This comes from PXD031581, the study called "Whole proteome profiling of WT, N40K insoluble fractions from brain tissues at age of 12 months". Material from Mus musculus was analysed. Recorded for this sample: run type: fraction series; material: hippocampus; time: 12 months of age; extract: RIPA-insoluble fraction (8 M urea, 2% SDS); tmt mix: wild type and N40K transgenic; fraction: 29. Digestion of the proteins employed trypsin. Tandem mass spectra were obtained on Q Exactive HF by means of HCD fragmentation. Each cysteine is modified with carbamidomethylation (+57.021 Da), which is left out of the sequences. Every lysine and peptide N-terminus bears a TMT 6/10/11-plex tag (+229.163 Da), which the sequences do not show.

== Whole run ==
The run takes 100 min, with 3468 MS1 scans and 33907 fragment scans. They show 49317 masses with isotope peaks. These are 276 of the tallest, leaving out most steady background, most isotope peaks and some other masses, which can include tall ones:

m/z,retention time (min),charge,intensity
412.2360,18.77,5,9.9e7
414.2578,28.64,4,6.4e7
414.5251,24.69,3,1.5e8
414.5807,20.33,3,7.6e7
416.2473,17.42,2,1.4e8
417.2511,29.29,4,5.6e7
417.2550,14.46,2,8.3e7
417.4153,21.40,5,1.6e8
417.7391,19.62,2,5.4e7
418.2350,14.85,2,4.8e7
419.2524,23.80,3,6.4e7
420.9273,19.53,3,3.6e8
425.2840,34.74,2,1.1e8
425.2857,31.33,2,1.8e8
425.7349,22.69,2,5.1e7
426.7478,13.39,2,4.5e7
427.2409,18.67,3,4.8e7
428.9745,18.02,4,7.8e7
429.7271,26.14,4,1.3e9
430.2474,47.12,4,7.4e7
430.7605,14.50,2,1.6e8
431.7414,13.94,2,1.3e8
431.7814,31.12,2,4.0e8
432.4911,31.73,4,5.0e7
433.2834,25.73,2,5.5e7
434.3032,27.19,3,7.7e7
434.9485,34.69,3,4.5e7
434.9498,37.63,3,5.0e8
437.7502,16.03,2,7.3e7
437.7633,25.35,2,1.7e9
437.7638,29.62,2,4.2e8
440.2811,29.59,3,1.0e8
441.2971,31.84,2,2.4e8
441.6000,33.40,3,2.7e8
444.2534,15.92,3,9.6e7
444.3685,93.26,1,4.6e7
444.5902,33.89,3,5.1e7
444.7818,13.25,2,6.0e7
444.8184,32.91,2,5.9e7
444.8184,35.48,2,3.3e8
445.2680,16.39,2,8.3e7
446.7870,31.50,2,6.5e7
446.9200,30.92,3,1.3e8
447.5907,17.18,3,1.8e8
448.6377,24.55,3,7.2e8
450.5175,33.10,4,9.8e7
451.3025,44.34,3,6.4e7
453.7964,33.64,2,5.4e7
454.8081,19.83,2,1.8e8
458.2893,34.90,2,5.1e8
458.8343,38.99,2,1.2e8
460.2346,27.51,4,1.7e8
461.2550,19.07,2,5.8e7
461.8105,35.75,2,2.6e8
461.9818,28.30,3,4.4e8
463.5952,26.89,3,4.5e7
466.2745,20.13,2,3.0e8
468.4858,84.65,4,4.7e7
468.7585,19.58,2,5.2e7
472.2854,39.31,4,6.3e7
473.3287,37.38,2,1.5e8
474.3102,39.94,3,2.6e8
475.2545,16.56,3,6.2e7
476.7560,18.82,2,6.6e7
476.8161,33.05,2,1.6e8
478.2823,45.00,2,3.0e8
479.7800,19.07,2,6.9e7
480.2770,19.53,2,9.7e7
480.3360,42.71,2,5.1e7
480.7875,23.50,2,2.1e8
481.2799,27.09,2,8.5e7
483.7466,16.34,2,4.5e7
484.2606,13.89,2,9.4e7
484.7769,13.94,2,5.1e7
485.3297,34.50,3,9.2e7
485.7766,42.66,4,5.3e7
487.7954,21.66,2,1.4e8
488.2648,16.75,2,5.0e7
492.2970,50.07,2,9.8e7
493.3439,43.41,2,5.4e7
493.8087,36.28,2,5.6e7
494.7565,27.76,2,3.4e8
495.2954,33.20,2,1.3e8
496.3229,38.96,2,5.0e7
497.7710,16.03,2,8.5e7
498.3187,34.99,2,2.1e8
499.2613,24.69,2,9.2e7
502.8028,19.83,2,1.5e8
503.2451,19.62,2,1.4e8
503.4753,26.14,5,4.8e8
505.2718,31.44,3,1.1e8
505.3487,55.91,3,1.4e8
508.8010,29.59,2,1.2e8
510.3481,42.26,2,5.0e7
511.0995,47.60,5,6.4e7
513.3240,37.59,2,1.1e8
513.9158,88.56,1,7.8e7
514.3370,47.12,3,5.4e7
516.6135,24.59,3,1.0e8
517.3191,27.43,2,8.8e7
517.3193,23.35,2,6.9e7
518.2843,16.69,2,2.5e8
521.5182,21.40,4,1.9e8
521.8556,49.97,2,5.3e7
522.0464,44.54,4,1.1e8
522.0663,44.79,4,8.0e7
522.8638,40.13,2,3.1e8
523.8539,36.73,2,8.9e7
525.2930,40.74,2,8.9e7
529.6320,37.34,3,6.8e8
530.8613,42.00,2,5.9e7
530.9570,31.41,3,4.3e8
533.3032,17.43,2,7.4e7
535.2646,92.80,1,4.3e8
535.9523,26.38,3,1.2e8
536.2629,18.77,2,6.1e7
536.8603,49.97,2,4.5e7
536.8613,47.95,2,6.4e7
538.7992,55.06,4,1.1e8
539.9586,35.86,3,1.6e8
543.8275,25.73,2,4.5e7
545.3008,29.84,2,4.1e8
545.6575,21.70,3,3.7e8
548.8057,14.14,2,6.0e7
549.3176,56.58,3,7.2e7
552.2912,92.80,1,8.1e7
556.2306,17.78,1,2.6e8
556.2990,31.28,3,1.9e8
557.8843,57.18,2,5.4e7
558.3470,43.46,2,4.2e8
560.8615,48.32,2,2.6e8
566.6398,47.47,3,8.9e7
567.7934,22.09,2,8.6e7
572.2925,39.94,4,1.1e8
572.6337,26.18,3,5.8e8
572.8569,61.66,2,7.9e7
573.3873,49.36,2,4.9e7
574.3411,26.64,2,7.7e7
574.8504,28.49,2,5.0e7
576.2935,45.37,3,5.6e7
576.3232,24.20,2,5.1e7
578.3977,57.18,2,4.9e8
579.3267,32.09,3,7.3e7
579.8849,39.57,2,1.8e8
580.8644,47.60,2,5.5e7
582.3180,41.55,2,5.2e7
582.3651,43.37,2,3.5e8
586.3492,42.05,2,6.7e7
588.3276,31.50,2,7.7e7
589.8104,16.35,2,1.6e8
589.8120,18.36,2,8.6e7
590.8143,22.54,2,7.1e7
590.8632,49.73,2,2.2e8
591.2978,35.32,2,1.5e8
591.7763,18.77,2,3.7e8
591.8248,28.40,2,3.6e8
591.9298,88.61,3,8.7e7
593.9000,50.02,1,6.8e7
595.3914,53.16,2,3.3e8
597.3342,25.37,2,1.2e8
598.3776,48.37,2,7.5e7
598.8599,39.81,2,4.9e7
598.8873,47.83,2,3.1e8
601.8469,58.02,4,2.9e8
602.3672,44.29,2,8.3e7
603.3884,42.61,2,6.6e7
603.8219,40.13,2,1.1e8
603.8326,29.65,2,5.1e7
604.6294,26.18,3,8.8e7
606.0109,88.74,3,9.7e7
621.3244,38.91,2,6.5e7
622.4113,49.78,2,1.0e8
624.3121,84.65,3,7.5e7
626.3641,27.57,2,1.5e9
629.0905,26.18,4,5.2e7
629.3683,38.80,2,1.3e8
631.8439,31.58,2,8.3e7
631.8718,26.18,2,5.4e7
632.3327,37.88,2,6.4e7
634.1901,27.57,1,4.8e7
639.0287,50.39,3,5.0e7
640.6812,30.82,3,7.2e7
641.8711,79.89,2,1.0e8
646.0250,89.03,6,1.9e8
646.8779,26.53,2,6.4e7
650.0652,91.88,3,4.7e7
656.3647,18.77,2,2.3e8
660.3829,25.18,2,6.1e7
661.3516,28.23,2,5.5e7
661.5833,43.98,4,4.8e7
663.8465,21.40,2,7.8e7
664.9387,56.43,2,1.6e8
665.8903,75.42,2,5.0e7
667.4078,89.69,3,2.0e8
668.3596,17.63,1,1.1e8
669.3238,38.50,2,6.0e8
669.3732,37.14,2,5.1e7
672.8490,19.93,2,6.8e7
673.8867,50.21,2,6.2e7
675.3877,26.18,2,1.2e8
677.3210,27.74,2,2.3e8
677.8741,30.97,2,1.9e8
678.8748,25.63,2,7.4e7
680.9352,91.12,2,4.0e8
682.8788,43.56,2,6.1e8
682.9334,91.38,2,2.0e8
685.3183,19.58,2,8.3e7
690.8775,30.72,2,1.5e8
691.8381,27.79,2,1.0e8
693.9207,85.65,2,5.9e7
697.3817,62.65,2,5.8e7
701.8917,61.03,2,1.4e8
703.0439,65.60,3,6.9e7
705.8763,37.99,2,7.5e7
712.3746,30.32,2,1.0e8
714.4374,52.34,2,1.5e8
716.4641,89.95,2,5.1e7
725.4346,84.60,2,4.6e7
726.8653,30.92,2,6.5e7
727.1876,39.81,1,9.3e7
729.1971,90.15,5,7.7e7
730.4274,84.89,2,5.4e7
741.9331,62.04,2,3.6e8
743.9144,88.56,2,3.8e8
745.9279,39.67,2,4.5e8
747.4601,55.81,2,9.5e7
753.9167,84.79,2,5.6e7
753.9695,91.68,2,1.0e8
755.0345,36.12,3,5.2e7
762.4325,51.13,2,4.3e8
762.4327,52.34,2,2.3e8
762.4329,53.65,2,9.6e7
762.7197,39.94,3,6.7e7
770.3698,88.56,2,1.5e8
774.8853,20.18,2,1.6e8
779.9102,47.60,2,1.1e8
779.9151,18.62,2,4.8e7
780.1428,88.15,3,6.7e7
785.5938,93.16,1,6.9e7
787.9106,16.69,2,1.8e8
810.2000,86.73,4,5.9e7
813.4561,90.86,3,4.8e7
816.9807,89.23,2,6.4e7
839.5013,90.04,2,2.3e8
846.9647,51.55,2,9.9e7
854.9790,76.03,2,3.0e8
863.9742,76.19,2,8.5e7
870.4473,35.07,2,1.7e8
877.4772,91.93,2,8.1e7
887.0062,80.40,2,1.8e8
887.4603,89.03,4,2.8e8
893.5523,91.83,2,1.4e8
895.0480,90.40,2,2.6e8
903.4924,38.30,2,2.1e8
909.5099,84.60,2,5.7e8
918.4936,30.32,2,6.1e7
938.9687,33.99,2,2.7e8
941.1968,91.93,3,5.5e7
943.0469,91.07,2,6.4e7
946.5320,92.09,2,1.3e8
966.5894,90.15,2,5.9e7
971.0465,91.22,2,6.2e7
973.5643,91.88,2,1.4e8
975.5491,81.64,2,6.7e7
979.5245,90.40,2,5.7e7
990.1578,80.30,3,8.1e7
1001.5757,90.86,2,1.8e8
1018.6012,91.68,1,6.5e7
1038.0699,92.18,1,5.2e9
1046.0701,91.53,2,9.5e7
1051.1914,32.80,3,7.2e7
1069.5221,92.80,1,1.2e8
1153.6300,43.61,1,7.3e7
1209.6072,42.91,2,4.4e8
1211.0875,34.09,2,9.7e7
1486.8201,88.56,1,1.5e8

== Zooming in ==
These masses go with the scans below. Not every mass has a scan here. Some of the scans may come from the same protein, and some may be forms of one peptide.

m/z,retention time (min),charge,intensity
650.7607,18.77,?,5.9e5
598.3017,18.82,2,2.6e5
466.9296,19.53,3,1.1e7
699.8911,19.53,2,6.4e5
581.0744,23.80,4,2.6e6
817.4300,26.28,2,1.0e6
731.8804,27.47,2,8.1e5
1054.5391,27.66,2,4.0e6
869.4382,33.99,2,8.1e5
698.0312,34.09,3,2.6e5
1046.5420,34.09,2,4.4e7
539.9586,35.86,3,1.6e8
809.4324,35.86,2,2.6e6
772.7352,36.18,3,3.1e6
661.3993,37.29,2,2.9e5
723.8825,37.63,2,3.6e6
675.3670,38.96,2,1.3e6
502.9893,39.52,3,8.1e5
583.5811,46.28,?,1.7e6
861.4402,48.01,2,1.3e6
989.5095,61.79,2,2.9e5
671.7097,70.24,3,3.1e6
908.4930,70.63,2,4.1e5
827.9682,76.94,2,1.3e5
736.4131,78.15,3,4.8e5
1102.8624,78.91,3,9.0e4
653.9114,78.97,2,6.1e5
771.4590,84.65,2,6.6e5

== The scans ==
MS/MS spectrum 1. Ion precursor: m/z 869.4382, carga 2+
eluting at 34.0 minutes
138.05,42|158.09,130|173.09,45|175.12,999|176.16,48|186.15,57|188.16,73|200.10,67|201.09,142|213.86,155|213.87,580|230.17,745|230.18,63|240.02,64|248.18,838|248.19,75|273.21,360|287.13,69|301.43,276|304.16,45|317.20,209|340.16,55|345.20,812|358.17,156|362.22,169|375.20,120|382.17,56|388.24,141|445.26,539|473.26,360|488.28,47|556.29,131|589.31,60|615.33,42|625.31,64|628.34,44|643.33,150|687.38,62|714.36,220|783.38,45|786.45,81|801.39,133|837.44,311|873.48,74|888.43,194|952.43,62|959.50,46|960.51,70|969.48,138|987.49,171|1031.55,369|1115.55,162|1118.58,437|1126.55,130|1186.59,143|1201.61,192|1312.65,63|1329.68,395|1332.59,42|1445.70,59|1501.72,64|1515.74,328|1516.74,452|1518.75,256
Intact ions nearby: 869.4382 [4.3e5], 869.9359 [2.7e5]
Match: DQM(+15.99)SASSVQALAER - 99%
Source protein: Syntaxin-6 (Stx6, Q9JKK1)
Peaks accounted for: 175.12 y1, 304.16 y2, 375.20 y3, 488.28 y4, 687.38 y6, 786.45 y7, 873.48 y8, 960.51 y9, 1031.55 y10, 1118.58 y11, 345.20 b1, 473.26 b2, 952.43 b7, 158.09 y1-NH3, 287.13 y2-NH3, 358.17 y3-NH3, 1201.61 y12-CH4SO, 1329.68 y13-CH4SO, 556.29 b3-CH4SO, 643.33 b4-CH4SO, 714.36 b5-CH4SO, 801.39 b6-CH4SO, 888.43 b7-CH4SO, 987.49 b8-CH4SO, 1115.55 b9-CH4SO, 1186.59 b10-CH4SO, 317.20 a1, 445.26 a2, 837.44 precursor-CH4SO²⁺, 230.17 whole tag

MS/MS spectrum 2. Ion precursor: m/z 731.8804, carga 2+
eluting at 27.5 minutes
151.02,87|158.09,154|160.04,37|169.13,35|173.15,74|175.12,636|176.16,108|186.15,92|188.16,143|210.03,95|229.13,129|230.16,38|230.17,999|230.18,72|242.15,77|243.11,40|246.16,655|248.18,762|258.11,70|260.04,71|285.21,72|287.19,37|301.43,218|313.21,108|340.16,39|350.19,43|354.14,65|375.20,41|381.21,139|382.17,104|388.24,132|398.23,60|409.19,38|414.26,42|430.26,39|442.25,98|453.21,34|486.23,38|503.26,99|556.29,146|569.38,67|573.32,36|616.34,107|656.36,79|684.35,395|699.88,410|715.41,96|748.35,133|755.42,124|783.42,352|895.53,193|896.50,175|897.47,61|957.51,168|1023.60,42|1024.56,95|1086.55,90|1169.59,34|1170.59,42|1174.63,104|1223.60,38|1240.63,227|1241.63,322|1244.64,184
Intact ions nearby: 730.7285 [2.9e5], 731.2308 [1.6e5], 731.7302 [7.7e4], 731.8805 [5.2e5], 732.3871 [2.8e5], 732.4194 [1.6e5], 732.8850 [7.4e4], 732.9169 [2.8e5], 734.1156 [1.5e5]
Match: M(+15.99)ENQVLQEAR - 99%
Source protein: Brefeldin A-inhibited guanine nucleotide-exchange protein 2 (Arfgef2, A2A5R2)
Peaks accounted for: 175.12 y1, 246.16 y2, 375.20 y3, 503.26 y4, 616.34 y5, 715.41 y6, 957.51 y8, 1086.55 y9, 748.35 b4, 158.09 y1-NH3, 229.13 y2-NH3, 486.23 y4-NH3, 442.25 b2-CH4SO, 556.29 b3-CH4SO, 684.35 b4-CH4SO, 783.42 b5-CH4SO, 896.50 b6-CH4SO, 1024.56 b7-CH4SO, 699.88 precursor-CH4SO²⁺, 230.17 whole tag

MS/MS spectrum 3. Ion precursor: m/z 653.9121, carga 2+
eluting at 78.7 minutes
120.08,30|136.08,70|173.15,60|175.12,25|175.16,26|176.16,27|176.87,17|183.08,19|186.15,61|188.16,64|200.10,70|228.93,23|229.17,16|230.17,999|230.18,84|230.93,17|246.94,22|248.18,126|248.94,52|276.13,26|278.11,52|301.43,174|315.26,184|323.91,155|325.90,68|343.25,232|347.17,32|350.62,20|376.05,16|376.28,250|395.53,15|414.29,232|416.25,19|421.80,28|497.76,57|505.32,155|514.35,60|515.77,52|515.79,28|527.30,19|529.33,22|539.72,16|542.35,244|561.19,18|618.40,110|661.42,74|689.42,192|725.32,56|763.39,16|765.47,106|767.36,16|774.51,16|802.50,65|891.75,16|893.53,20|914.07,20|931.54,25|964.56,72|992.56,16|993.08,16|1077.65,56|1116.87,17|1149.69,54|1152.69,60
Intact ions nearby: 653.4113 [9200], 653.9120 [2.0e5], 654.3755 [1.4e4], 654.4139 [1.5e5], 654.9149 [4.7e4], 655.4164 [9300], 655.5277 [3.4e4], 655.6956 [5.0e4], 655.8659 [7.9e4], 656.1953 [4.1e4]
Match: LAQFIEK - 99%
Source protein: Pterin-4-alpha-carbinolamine dehydratase 2 (Pcbd2, Q9CZL5)
Peaks accounted for: 376.28 y1, 505.32 y2, 618.40 y3, 765.47 y4, 893.53 y5, 964.56 y6, 343.25 b1, 414.29 b2, 542.35 b3, 689.42 b4, 802.50 b5, 931.54 b6, 315.26 a1, 514.35 a3, 661.42 a4, 774.51 a5, 347.17 internal AQF, 120.08 imm. F, 230.17 whole tag

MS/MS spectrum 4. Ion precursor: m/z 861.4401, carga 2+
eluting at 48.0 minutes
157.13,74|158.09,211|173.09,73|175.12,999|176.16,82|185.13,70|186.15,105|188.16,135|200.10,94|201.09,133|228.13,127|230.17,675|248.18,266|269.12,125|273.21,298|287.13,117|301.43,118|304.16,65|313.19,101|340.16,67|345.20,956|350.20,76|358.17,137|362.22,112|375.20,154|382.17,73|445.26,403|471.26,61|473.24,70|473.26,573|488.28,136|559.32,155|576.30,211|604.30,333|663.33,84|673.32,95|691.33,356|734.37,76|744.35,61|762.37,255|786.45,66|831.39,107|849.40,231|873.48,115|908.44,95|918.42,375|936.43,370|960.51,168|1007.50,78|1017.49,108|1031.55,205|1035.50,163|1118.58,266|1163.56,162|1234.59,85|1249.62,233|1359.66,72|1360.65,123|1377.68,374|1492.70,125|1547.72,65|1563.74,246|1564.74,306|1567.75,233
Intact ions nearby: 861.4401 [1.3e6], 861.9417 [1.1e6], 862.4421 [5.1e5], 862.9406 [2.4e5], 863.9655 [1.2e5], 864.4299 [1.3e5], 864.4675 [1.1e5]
Compared with scan 1, this peptide measures about 16.00 Da lighter. Recurring here: that scan's y2, y3, y4, y7, y8, y9, y10 and y11. Shifted by that mass: that scan's b7 to 936.43.
Match: DQMSASSVQALAER - 99%
Source protein: Syntaxin-6 (Stx6, Q9JKK1)
Peaks accounted for: 175.12 y1, 304.16 y2, 375.20 y3, 488.28 y4, 559.32 y5, 786.45 y7, 873.48 y8, 960.51 y9, 1031.55 y10, 1118.58 y11, 1249.62 y12, 1377.68 y13, 345.20 b1, 473.26 b2, 604.30 b3, 691.33 b4, 762.37 b5, 849.40 b6, 936.43 b7, 1035.50 b8, 1163.56 b9, 1234.59 b10, 158.09 y1-NH3, 287.13 y2-NH3, 358.17 y3-NH3, 471.26 y4-NH3, 1359.66 y13-H2O, 1360.65 y13-NH3, 673.32 b4-H2O, 744.35 b5-H2O, 831.39 b6-H2O, 918.42 b7-H2O, 1017.49 b8-H2O, 445.26 a2, 576.30 a3, 663.33 a4, 734.37 a5, 908.44 a7, 1007.50 a8, 157.13 internal AL-CO, 173.09 internal AE-CO, 185.13 internal AL, 200.10 internal QA, 201.09 internal AE, 228.13 internal VQ, 313.19 internal QAL, 230.17 whole tag

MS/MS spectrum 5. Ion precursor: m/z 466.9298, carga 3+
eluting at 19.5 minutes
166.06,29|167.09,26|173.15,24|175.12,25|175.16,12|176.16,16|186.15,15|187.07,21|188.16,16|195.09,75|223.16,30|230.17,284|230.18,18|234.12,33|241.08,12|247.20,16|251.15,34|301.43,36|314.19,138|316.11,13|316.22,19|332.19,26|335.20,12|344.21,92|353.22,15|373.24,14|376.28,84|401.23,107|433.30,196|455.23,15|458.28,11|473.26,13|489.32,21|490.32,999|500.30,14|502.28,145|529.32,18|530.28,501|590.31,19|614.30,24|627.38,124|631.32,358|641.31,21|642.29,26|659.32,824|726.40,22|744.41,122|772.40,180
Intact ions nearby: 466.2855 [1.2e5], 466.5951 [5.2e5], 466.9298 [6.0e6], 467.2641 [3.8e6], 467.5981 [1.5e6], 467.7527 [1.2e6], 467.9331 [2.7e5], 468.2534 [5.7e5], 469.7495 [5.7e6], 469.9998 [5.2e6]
Match: NGEELHGGK - 99%
Source protein: Vacuolar protein sorting-associated protein 35 (Vps35, Q9EQH3)
Peaks accounted for: 376.28 y1, 433.30 y2, 490.32 y3, 627.38 y4, 314.19 y4²⁺, 344.21 b1, 401.23 b2, 530.28 b3, 659.32 b4, 772.40 b5, 455.23 b6²⁺, 641.31 b4-H2O, 642.29 b4-NH3, 316.22 a1, 373.24 a2, 502.28 a3, 631.32 a4, 744.41 a5, 167.09 internal HG-CO, 187.07 internal GE, 195.09 internal HG, 223.16 internal LH-CO, 251.15 internal LH, 316.11 internal GEE, 230.17 whole tag

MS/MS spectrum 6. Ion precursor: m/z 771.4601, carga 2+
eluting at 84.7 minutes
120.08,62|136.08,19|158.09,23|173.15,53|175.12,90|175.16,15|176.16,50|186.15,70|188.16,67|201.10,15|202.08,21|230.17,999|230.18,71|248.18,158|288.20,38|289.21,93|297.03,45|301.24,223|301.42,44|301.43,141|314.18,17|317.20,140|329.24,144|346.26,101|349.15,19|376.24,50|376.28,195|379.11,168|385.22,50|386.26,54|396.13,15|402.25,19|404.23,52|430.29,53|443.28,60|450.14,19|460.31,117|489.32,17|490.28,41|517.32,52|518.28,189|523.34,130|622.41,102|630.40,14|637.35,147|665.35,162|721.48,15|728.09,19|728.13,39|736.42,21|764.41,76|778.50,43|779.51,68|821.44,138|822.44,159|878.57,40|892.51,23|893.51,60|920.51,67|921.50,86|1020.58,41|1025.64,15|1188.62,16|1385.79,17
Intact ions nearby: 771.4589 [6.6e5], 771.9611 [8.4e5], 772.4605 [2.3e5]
Match: SSNFVGVVFK - 99%
Source protein: Cholesterol transporter ABCA5 (Abca5, Q8K448)
Peaks accounted for: 376.28 y1, 523.34 y2, 622.41 y3, 721.48 y4, 778.50 y5, 317.20 b1, 404.23 b2, 518.28 b3, 665.35 b4, 764.41 b5, 821.44 b6, 920.51 b7, 289.21 a1, 376.24 a2, 490.28 a3, 637.35 a4, 736.42 a5, 892.51 a7, 349.15 internal SNF, 120.08 imm. F, 230.17 whole tag

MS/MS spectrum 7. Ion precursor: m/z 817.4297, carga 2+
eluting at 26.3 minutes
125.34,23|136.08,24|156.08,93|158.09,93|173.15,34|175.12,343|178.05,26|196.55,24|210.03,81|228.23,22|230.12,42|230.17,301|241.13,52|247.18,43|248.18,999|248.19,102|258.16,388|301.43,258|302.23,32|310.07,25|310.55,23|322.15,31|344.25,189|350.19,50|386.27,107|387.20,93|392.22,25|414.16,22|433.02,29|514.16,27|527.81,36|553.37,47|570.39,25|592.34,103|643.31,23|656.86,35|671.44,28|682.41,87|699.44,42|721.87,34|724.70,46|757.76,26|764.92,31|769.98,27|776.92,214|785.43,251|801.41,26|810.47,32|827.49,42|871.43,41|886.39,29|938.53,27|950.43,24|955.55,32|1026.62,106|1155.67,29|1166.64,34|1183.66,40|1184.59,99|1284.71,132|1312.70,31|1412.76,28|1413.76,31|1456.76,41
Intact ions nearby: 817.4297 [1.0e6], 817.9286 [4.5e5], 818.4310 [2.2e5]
Match: RALEQQVEEM(+15.99)R - 99%
Source protein: Myosin-10 (Myh10, Q61879)
Peaks accounted for: 175.12 y1, 322.15 y2, 386.27 b1, 570.39 b3, 699.44 b4, 827.49 b5, 955.55 b6, 527.81 b7²⁺, 1183.66 b8, 592.34 b8²⁺, 1312.70 b9, 656.86 b9²⁺, 158.09 y1-NH3, 258.16 y2-CH4SO, 387.20 y3-CH4SO, 871.43 y7-CH4SO, 1184.59 y10-CH4SO, 553.37 b3-NH3, 682.41 b4-NH3, 810.47 b5-NH3, 938.53 b6-NH3, 1166.64 b8-NH3, 721.87 b10-NH3²⁺, 671.44 a4, 1155.67 a8, 1284.71 a9, 785.43 precursor-CH4SO²⁺, 230.17 whole tag

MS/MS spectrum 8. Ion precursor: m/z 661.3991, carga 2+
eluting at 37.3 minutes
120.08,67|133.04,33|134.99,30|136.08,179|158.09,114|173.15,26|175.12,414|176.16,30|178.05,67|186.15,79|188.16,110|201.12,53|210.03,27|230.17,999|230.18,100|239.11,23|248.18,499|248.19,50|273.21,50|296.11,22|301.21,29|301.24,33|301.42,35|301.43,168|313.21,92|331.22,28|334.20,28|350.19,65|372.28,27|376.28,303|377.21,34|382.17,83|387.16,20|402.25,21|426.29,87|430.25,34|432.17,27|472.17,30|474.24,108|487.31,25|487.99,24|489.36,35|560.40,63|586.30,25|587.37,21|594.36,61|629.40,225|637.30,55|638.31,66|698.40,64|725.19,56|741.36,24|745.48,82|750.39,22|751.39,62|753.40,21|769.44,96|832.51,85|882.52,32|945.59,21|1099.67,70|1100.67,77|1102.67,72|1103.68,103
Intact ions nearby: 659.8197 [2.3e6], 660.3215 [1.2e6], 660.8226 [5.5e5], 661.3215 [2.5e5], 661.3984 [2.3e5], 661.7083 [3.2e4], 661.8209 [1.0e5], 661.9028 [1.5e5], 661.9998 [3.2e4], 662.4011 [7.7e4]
Match: M(+15.99)LSGQALK - 90%
Source protein: ATP-dependent translocase ABCB1 (Abcb1a, P21447)
Peaks accounted for: 376.28 y1, 489.36 y2, 560.40 y3, 745.48 y5, 832.51 y6, 945.59 y7, 377.21 b1, 426.29 b2-CH4SO, 698.40 b5-CH4SO, 769.44 b6-CH4SO, 882.52 b7-CH4SO, 629.40 precursor-CH4SO²⁺, 230.17 whole tag

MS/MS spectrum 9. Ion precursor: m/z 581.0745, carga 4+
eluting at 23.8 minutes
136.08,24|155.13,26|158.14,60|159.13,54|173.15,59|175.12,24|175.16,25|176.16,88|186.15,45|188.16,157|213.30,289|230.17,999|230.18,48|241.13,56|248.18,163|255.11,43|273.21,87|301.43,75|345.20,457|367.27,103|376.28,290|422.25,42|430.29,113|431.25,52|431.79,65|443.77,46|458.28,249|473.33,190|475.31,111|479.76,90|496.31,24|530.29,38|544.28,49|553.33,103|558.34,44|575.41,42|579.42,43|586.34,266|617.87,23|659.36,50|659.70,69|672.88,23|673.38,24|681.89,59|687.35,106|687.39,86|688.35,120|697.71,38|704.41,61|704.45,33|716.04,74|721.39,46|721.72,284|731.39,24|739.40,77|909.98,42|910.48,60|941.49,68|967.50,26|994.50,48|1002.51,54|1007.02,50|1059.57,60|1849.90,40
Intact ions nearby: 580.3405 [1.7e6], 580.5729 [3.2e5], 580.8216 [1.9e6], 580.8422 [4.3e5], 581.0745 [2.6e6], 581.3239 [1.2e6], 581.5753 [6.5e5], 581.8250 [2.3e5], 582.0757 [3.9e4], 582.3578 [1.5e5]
Match: DLQTRDEQNEEKK selected as M+1 - 99%
Source protein: Myosin-10 (Myh10, Q61879)
Peaks accounted for: 376.28 y1, 367.27 y2²⁺, 431.79 y3²⁺, 496.31 y4²⁺, 553.33 y5²⁺, 681.89 y7²⁺, 739.40 y8²⁺, 659.36 y12³⁺, 345.20 b1, 458.28 b2, 586.34 b3, 687.39 b4, 422.25 b5²⁺, 479.76 b6²⁺, 544.28 b7²⁺, 672.88 y7-H2O²⁺, 941.49 b6-NH3, 430.29 a2, 558.34 a3, 230.17 whole tag, 659.70 y12³⁺+i, 673.38 y7-H2O²⁺+i

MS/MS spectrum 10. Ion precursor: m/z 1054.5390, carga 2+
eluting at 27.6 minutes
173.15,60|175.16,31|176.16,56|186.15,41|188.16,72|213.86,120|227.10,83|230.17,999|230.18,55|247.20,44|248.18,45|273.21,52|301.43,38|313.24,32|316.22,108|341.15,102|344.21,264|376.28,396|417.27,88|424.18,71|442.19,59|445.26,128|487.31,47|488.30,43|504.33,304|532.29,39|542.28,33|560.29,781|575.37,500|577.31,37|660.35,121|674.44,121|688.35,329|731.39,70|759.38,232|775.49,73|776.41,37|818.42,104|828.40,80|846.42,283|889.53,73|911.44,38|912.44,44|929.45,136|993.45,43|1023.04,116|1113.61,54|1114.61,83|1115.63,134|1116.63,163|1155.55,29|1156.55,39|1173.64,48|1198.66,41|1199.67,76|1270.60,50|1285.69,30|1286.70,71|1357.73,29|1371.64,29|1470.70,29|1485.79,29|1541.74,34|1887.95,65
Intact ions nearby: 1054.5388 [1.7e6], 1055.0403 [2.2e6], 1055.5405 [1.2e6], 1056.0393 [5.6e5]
Match: NTDQASM(+15.99)PENTVAQK - 99%
Source protein: Myosin-10 (Myh10, Q61879)
Peaks accounted for: 376.28 y1, 504.33 y2, 575.37 y3, 674.44 y4, 775.49 y5, 889.53 y6, 1115.63 y8, 344.21 b1, 445.26 b2, 560.29 b3, 688.35 b4, 759.38 b5, 846.42 b6, 993.45 b7, 487.31 y2-NH3, 1198.66 y9-CH4SO, 1285.69 y10-CH4SO, 542.28 b3-H2O, 828.40 b6-H2O, 929.45 b7-CH4SO, 1155.55 b9-CH4SO, 316.22 a1, 417.27 a2, 532.29 a3, 660.35 a4, 731.39 a5, 818.42 a6, 227.10 internal PE, 341.15 internal PEN, 442.19 internal PENT, 230.17 whole tag, 1116.63 y8+i, 1156.55 b9-CH4SO+i

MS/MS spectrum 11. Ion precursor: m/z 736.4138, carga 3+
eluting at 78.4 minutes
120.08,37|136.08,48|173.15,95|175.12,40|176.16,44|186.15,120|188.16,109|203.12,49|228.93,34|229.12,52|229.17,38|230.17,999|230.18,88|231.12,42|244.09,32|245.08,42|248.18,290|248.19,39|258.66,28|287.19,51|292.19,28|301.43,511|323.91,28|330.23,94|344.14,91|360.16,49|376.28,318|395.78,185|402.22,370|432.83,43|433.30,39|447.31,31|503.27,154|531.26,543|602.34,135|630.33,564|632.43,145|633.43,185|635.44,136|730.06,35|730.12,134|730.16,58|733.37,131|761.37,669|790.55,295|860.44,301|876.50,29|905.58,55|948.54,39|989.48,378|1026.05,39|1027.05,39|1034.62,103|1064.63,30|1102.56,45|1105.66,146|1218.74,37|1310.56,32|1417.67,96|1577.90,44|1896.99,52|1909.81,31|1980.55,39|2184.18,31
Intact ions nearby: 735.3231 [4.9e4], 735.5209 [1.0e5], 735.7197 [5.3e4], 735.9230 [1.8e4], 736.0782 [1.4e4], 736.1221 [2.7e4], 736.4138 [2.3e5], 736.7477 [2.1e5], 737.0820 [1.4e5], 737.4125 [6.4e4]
Match: GDEVMVELAEN(+0.98)GKK - 99%
Source protein: Myosin-10 (Myh10, Q61879)
Peaks accounted for: 376.28 y1, 790.55 y3, 395.78 y3²⁺, 905.58 y4, 1034.62 y5, 1105.66 y6, 1218.74 y7, 1577.90 y10, 287.19 b1, 402.22 b2, 531.26 b3, 630.33 b4, 761.37 b5, 860.44 b6, 989.48 b7, 1102.56 b8, 1417.67 b11, 503.27 a3, 602.34 a4, 733.37 a5, 203.12 internal VM-CO, 229.12 internal EV, 231.12 internal VM, 245.08 internal DE, 344.14 internal DEV, 360.16 internal EVM, 230.17 whole tag

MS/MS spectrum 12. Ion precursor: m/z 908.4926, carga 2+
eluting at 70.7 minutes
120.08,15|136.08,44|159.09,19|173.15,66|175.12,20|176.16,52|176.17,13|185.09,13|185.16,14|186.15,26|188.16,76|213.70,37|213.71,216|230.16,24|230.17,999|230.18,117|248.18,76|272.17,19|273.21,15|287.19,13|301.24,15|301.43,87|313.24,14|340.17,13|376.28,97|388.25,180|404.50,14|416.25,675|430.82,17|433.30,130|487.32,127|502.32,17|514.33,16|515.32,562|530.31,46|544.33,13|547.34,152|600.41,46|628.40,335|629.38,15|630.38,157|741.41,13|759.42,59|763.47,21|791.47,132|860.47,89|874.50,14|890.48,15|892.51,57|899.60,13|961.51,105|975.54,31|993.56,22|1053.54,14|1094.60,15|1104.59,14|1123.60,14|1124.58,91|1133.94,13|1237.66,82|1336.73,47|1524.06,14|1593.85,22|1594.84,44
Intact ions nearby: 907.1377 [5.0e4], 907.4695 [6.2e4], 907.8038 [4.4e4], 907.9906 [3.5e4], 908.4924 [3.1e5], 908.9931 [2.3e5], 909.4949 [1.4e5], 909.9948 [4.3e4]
Match: WVIYTTEM(+15.99)NGK - 99%
Source protein: NADH dehydrogenase [ubiquinone] 1 alpha subcomplex subunit 12 (Ndufa12, Q7TMF3)
Peaks accounted for: 376.28 y1, 433.30 y2, 547.34 y3, 416.25 b1, 515.32 b2, 628.40 b3, 791.47 b4, 892.51 b5, 993.56 b6, 530.31 y3-NH3, 630.38 y4-CH4SO, 759.42 y5-CH4SO, 860.47 y6-CH4SO, 961.51 y7-CH4SO, 1124.58 y8-CH4SO, 1237.66 y9-CH4SO, 1336.73 y10-CH4SO, 874.50 b5-H2O, 975.54 b6-H2O, 1104.59 b7-H2O, 388.25 a1, 487.32 a2, 600.41 a3, 763.47 a4, 136.08 imm. Y, 159.09 imm. W, 230.17 whole tag

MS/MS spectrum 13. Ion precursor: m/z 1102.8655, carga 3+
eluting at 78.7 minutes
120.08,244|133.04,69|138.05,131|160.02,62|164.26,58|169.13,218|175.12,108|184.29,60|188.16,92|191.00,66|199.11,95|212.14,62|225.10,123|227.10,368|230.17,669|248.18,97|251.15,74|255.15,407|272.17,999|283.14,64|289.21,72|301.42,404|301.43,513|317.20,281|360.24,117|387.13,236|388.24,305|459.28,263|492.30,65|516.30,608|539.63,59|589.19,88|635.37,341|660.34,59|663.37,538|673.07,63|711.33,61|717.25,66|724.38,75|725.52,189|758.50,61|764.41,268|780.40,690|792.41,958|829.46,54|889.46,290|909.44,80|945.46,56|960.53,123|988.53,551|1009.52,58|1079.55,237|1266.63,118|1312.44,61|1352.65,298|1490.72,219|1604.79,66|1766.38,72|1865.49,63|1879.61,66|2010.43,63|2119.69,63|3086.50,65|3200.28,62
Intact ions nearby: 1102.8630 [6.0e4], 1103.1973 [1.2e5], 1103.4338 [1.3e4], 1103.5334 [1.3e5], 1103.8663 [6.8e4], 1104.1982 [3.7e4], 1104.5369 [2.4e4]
Match: SAAGFEPVPECSDGAIHSWAVEGPQPEPR - 99%
Source protein: Desmoglein-1 (DSG1, Q02413, Homo sapiens), a common contaminant
Peaks accounted for: 175.12 y1, 272.17 y2, 780.40 y7, 909.44 y8, 1079.55 y10, 1352.65 y12, 317.20 b1, 388.24 b2, 459.28 b3, 516.30 b4, 663.37 b5, 792.41 b6, 889.46 b7, 988.53 b8, 255.15 y2-NH3, 289.21 a1, 360.24 a2, 635.37 a5, 764.41 a6, 960.53 a8, 199.11 internal EP-CO, 225.10 internal HS, 227.10 internal EP, 251.15 internal IH, 283.14 internal GPQ, 387.13 internal PEC, 589.19 internal PECSD, 120.08 imm. F, 133.04 imm. C(cam), 230.17 whole tag

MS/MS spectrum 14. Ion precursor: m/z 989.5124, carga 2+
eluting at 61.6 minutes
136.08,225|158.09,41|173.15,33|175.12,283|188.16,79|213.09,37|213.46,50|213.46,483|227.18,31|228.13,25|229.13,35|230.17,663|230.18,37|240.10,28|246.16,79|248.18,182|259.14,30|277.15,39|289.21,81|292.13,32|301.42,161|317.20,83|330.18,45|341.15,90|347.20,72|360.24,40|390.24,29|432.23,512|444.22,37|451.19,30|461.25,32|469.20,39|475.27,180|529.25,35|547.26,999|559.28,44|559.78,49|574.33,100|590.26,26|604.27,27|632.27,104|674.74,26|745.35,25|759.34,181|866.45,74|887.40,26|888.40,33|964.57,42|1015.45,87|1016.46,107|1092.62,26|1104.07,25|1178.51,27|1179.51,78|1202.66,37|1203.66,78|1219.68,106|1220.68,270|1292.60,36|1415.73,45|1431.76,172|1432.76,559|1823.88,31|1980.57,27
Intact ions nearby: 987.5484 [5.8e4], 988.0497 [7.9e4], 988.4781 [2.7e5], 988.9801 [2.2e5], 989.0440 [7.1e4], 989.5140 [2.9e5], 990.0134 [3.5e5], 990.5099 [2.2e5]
Match: SDDPDQQYLILNTAR - 99%
Source protein: Vacuolar protein sorting-associated protein 35 (Vps35, Q9EQH3)
Peaks accounted for: 175.12 y1, 246.16 y2, 347.20 y3, 461.25 y4, 574.33 y5, 1219.68 y10, 1431.76 y12, 317.20 b1, 432.23 b2, 547.26 b3, 759.34 b5, 887.40 b6, 1015.45 b7, 1178.51 b8, 158.09 y1-NH3, 229.13 y2-NH3, 330.18 y3-NH3, 444.22 y4-NH3, 1202.66 y10-NH3, 529.25 b3-H2O, 289.21 a1, 213.09 internal DP, 227.18 internal LI, 228.13 internal LN, 277.15 internal YL, 292.13 internal QY, 341.15 internal PDQ, 390.24 internal YLI, 469.20 internal PDQQ, 632.27 internal PDQQY, 745.35 internal PDQQYL, 136.08 imm. Y, 230.17 whole tag, 1016.46 b7+i

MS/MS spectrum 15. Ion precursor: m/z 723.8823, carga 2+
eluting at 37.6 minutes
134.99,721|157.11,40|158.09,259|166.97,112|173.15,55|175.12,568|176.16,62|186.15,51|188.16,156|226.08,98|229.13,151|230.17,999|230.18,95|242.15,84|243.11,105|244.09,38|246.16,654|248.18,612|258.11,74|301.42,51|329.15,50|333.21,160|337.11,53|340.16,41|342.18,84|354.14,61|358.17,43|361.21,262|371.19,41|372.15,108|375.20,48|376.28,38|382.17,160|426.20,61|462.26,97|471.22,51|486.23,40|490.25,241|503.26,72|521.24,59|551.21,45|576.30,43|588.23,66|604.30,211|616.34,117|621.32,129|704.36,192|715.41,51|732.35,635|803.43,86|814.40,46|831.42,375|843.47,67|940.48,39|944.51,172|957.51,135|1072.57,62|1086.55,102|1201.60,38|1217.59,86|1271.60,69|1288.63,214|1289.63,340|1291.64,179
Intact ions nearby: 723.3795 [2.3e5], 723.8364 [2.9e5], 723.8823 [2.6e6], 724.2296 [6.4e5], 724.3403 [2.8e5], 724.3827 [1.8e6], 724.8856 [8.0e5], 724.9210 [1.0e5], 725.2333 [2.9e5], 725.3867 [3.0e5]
Relative to scan 2, the neutral mass is about 16.00 Da lighter. The peaks in common include scan 2's y1, y2, y3, y4, y5, y6, y8 and y9. Moved by the same mass: scan 2's b4 to 732.35.
Match: MENQVLQEAR - 99%
Source protein: Brefeldin A-inhibited guanine nucleotide-exchange protein 2 (Arfgef2, A2A5R2)
Peaks accounted for: 175.12 y1, 246.16 y2, 375.20 y3, 503.26 y4, 616.34 y5, 715.41 y6, 843.47 y7, 957.51 y8, 1086.55 y9, 361.21 b1, 490.25 b2, 604.30 b3, 732.35 b4, 831.42 b5, 944.51 b6, 1072.57 b7, 1201.60 b8, 157.11 y1-H2O, 158.09 y1-NH3, 229.13 y2-NH3, 358.17 y3-NH3, 486.23 y4-NH3, 940.48 y8-NH3, 814.40 b5-NH3, 333.21 a1, 462.26 a2, 576.30 a3, 704.36 a4, 803.43 a5, 226.08 internal EN-H2O, 242.15 internal LQ, 243.11 internal NQ, 244.09 internal EN, 258.11 internal QE, 329.15 internal QEA, 342.18 internal NQV, 354.14 internal ENQ-H2O, 371.19 internal LQE, 372.15 internal ENQ, 471.22 internal ENQV, 230.17 whole tag

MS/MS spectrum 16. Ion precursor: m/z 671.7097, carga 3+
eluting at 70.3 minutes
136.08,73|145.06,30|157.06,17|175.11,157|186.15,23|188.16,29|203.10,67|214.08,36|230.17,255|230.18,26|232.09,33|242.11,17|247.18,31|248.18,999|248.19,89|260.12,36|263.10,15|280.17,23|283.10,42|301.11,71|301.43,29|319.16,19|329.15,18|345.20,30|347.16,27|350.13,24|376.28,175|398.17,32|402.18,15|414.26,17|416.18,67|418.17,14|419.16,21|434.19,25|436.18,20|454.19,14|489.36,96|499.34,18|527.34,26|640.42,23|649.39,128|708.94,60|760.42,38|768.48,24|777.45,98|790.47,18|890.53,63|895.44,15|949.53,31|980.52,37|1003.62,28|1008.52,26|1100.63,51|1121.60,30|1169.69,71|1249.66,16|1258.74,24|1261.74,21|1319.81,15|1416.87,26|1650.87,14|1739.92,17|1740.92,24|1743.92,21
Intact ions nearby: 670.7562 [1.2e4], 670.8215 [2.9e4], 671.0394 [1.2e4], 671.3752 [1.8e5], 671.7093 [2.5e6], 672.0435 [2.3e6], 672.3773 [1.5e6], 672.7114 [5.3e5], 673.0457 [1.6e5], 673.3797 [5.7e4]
Match: not identified

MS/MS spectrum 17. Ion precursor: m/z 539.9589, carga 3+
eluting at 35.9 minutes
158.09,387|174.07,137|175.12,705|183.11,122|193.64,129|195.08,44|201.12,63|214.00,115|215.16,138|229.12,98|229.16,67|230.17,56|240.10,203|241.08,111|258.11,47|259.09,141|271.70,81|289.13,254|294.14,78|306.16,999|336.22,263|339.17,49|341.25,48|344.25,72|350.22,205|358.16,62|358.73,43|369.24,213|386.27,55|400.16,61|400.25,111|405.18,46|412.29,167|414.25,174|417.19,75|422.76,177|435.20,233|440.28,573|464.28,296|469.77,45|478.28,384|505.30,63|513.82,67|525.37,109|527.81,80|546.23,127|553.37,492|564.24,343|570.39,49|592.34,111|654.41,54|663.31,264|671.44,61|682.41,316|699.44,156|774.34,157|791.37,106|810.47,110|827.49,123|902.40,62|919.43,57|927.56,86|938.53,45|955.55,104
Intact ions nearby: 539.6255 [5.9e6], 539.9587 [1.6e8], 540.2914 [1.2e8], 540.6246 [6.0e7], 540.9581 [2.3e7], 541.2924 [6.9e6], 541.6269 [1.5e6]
Compared with scan 7, this peptide measures about 15.99 Da lighter. Recurring here: scan 7's b1, b3, b4, b5, b6, b7²⁺, b8²⁺ and y1. Moved by the same mass: scan 7's y2 to 306.16.
Match: RALEQQVEEMR - 99%
Source protein: Myosin-10 (Myh10, Q61879)
Peaks accounted for: 175.12 y1, 306.16 y2, 435.20 y3, 564.24 y4, 663.31 y5, 791.37 y6, 919.43 y7, 386.27 b1, 193.64 b1²⁺, 229.16 b2²⁺, 570.39 b3, 699.44 b4, 350.22 b4²⁺, 827.49 b5, 414.25 b5²⁺, 955.55 b6, 478.28 b6²⁺, 527.81 b7²⁺, 592.34 b8²⁺, 158.09 y1-NH3, 289.13 y2-NH3, 417.19 y3-H2O, 546.23 y4-H2O, 774.34 y6-NH3, 902.40 y7-NH3, 440.28 b2-NH3, 553.37 b3-NH3, 682.41 b4-NH3, 810.47 b5-NH3, 938.53 b6-NH3, 469.77 b6-NH3²⁺, 671.44 a4, 927.56 a6, 201.12 internal VE-CO, 229.12 internal VE, 240.10 internal EQ-H2O, 241.08 internal EE-H2O, 258.11 internal EQ, 259.09 internal EE, 358.16 internal VEE, 230.17 whole tag

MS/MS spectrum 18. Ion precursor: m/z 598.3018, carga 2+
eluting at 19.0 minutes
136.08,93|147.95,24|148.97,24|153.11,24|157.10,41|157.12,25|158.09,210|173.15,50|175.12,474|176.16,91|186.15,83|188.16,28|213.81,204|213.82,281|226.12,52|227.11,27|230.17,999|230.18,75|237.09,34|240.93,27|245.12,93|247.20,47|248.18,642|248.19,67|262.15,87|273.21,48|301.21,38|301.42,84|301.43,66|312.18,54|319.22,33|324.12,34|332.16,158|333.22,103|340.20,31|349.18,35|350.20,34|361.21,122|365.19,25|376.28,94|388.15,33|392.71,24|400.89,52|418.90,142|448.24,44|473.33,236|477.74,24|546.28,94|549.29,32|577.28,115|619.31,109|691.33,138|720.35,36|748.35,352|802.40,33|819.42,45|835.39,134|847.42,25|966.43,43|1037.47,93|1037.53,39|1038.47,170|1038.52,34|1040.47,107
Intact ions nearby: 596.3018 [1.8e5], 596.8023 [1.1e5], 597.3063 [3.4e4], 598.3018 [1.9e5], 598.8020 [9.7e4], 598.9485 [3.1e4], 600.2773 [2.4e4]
Match: MSENGVSSR - 99%
Source protein: N-alpha-acetyltransferase 25, NatB auxiliary subunit (Naa25, Q8BWZ3)
Peaks accounted for: 175.12 y1, 262.15 y2, 349.18 y3, 619.31 y6, 835.39 y8, 361.21 b1, 448.24 b2, 577.28 b3, 691.33 b4, 748.35 b5, 847.42 b6, 158.09 y1-NH3, 245.12 y2-NH3, 332.16 y3-NH3, 333.22 a1, 549.29 a3, 720.35 a5, 819.42 a6, 388.15 internal SENG, 230.17 whole tag

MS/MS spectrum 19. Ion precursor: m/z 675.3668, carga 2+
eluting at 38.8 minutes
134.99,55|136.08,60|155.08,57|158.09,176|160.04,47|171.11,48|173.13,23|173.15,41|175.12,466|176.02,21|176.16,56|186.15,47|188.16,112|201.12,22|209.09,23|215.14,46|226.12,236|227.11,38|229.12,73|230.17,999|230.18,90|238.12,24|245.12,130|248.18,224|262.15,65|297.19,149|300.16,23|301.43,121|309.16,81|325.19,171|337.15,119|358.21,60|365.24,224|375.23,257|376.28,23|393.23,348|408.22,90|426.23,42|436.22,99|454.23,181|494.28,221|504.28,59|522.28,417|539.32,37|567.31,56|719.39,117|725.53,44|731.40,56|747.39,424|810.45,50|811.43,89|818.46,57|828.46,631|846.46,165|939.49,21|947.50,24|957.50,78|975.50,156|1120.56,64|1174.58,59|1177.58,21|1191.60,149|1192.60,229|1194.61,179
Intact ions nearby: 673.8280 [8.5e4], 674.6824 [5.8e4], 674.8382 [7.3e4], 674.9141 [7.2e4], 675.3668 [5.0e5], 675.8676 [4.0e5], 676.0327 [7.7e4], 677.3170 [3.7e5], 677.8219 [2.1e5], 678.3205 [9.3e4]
Match: YEPGAVELSR - 99%
Source protein: Trimeric intracellular cation channel type A (Tmem38a, Q3TMP8)
Peaks accounted for: 175.12 y1, 262.15 y2, 375.23 y3, 504.28 y4, 731.40 y7, 828.46 y8, 957.50 y9, 393.23 b1, 522.28 b2, 747.39 b5, 846.46 b6, 975.50 b7, 158.09 y1-NH3, 245.12 y2-NH3, 358.21 y3-NH3, 810.45 y8-H2O, 811.43 y8-NH3, 939.49 y9-H2O, 365.24 a1, 494.28 a2, 719.39 a5, 818.46 a6, 947.50 a7, 155.08 internal PG, 171.11 internal AV, 173.13 internal LS-CO, 201.12 internal LS, 226.12 internal PGA, 229.12 internal VE, 300.16 internal AVE, 325.19 internal PGAV, 454.23 internal PGAVE, 567.31 internal PGAVEL, 136.08 imm. Y, 230.17 whole tag

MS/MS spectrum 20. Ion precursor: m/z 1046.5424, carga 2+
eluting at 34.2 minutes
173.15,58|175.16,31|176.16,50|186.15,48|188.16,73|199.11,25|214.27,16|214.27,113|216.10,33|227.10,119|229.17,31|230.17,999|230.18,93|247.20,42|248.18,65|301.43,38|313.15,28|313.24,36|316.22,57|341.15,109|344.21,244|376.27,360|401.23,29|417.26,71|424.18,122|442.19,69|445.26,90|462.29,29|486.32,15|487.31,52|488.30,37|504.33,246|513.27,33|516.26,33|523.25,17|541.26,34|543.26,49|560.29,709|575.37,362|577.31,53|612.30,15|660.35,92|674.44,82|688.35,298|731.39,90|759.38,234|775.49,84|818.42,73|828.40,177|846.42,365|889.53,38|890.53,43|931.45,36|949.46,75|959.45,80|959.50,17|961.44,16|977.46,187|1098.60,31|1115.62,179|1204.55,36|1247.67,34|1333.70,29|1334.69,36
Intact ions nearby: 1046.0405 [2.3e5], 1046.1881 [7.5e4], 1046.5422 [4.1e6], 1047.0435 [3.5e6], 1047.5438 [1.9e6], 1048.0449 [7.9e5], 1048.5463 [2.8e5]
Against scan 10, the neutral mass is about 15.99 Da lighter. The peaks in common include scan 10's b6, y1, y2, y3, y4, y5, y6 and y8. Moved by the same mass: scan 10's b7 to 977.46.
Match: NTDQASMPENTVAQK - 99%
Source protein: Myosin-10 (Myh10, Q61879)
Peaks accounted for: 376.27 y1, 504.33 y2, 575.37 y3, 674.44 y4, 775.49 y5, 889.53 y6, 1115.62 y8, 1333.70 y10, 344.21 b1, 445.26 b2, 560.29 b3, 688.35 b4, 759.38 b5, 846.42 b6, 977.46 b7, 486.32 y2-H2O, 487.31 y2-NH3, 1098.60 y8-NH3, 543.26 b3-NH3, 828.40 b6-H2O, 959.45 b7-H2O, 316.22 a1, 417.26 a2, 660.35 a4, 731.39 a5, 818.42 a6, 949.46 a7, 199.11 internal PE-CO, 216.10 internal NT, 227.10 internal PE, 341.15 internal PEN, 442.19 internal PENT, 541.26 internal PENTV, 612.30 internal PENTVA, 230.17 whole tag, 890.53 y6+i, 1334.69 y10+i

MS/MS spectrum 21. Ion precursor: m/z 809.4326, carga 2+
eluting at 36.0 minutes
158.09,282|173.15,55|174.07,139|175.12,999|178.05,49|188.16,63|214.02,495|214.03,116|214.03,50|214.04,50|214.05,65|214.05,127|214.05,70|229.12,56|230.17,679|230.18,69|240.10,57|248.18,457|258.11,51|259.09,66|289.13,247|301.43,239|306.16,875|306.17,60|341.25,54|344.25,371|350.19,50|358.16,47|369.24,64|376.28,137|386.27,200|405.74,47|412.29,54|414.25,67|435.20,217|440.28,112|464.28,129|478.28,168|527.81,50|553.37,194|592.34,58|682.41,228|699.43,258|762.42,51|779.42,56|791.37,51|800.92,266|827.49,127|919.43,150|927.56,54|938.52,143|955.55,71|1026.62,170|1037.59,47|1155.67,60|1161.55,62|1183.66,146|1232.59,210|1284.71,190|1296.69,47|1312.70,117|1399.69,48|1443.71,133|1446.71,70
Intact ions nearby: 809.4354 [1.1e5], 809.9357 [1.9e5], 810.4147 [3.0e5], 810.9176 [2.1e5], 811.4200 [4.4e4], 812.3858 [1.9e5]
Same neutral mass as scan 17, at another charge and at about the same time. Shared peaks include that scan's b6²⁺, b7²⁺, b8²⁺, y1, y2, y3, y6 and y7.
Match: RALEQQVEEMR - 99%
Source protein: Myosin-10 (Myh10, Q61879)
Peaks accounted for: 175.12 y1, 306.16 y2, 435.20 y3, 791.37 y6, 919.43 y7, 1161.55 y9, 1232.59 y10, 386.27 b1, 699.43 b4, 827.49 b5, 414.25 b5²⁺, 955.55 b6, 478.28 b6²⁺, 527.81 b7²⁺, 1183.66 b8, 592.34 b8²⁺, 1312.70 b9, 158.09 y1-NH3, 289.13 y2-NH3, 440.28 b2-NH3, 553.37 b3-NH3, 682.41 b4-NH3, 405.74 b5-NH3²⁺, 938.52 b6-NH3, 1037.59 b7-NH3, 927.56 a6, 1155.67 a8, 1284.71 a9, 800.92 precursor-NH3²⁺, 229.12 internal VE, 240.10 internal EQ-H2O, 258.11 internal EQ, 259.09 internal EE, 358.16 internal VEE, 230.17 whole tag

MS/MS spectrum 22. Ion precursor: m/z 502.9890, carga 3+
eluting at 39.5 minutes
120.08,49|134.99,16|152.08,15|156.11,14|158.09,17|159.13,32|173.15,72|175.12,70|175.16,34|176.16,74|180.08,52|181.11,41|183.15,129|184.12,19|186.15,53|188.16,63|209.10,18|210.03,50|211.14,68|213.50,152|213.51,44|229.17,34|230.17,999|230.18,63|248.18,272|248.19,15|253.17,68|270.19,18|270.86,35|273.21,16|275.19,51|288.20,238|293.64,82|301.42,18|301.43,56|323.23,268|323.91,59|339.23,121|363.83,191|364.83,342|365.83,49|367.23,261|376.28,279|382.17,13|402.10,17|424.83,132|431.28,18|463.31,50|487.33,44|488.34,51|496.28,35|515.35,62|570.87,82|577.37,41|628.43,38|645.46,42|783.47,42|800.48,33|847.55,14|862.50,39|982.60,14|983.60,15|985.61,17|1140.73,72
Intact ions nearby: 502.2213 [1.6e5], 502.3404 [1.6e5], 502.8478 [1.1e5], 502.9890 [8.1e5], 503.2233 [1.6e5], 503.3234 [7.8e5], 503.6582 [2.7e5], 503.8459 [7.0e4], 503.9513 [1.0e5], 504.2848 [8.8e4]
Match: HPLLGDLRK - 95%
Source protein: Melanoma-associated antigen D1 (Maged1, Q9QYH6)
Peaks accounted for: 376.28 y1, 645.46 y3, 323.23 y3²⁺, 1140.73 y8, 570.87 y8²⁺, 367.23 b1, 184.12 b1²⁺, 577.37 b3, 862.50 b6, 515.35 y2-NH3, 628.43 y3-NH3, 800.48 y5-NH3, 339.23 a1, 496.28 internal PLLGD, 230.17 whole tag

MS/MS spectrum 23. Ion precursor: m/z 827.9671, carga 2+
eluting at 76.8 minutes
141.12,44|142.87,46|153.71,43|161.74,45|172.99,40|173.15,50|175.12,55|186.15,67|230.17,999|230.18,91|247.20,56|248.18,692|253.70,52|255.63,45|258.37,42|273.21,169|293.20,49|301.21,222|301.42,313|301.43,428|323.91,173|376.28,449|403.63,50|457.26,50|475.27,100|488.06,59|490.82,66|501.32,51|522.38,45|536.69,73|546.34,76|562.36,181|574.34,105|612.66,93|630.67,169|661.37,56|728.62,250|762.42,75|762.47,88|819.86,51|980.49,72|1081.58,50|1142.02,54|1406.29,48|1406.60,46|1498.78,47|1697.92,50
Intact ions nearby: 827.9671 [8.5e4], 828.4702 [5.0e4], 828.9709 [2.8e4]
Match: ASSVSTMSLWK - 99%
Source protein: Cholesterol transporter ABCA5 (Abca5, Q8K448)
Peaks accounted for: 376.28 y1, 562.36 y2, 762.47 y4, 1081.58 y7, 301.21 b1, 475.27 b3, 574.34 b4, 661.37 b5, 762.42 b6, 980.49 b8, 457.26 b3-H2O, 273.21 a1, 546.34 a4, 230.17 whole tag

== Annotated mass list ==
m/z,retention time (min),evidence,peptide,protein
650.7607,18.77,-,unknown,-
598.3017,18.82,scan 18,MSENGVSSR,Naa25
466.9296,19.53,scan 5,NGEELHGGK,Vps35
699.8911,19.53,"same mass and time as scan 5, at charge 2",NGEELHGGK,Vps35
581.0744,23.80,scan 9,DLQTRDEQNEEKK selected as M+1,Myh10
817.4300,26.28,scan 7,RALEQQVEEM(+15.99)R,Myh10
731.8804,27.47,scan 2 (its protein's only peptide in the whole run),M(+15.99)ENQVLQEAR,Arfgef2 (rests on one peptide)
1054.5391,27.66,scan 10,NTDQASM(+15.99)PENTVAQK,Myh10
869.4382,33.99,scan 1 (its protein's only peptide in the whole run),DQM(+15.99)SASSVQALAER,Stx6 (rests on one peptide)
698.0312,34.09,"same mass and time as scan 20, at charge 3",NTDQASMPENTVAQK,Myh10
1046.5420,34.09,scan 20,NTDQASMPENTVAQK,Myh10
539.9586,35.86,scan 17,RALEQQVEEMR,Myh10
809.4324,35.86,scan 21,RALEQQVEEMR,Myh10
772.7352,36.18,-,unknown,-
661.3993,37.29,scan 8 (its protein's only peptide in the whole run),M(+15.99)LSGQALK,Abcb1a (rests on one peptide)
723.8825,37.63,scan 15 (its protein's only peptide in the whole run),MENQVLQEAR,Arfgef2 (rests on one peptide)
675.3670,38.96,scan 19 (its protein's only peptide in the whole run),YEPGAVELSR,Tmem38a (rests on one peptide)
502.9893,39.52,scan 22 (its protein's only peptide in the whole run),HPLLGDLRK,Maged1 (rests on one peptide)
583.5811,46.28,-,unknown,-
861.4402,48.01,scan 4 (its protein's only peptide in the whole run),DQMSASSVQALAER,Stx6 (rests on one peptide)
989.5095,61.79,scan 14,SDDPDQQYLILNTAR,Vps35
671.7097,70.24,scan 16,unknown,-
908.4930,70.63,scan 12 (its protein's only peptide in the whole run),WVIYTTEM(+15.99)NGK,Ndufa12 (rests on one peptide)
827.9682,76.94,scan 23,ASSVSTMSLWK,Abca5
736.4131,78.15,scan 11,GDEVMVELAEN(+0.98)GKK,Myh10
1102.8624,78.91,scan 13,SAAGFEPVPECSDGAIHSWAVEGPQPEPR,"DSG1 of Homo sapiens, a contaminant"
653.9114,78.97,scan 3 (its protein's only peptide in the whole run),LAQFIEK,Pcbd2 (rests on one peptide)
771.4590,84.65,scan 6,SSNFVGVVFK,Abca5

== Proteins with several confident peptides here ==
- Scans 5 and 14: 2 peptides of Vacuolar protein sorting-associated protein 35 (Vps35, Q9EQH3). These scans cover residues 500-514 and 686-694 of its 796 residues.
- Scans 6 and 23: 2 peptides of Cholesterol transporter ABCA5 (Abca5, Q8K448). These scans cover residues 123-132 and 831-841 of its 1642 residues.
- Scans 7, 9, 10, 11, 17, 20 and 21: 4 peptides of Myosin-10 (Myh10, Q61879). These scans cover residues 55-68, 366-380, 1535-1545 and 1579-1591 of its 1976 residues.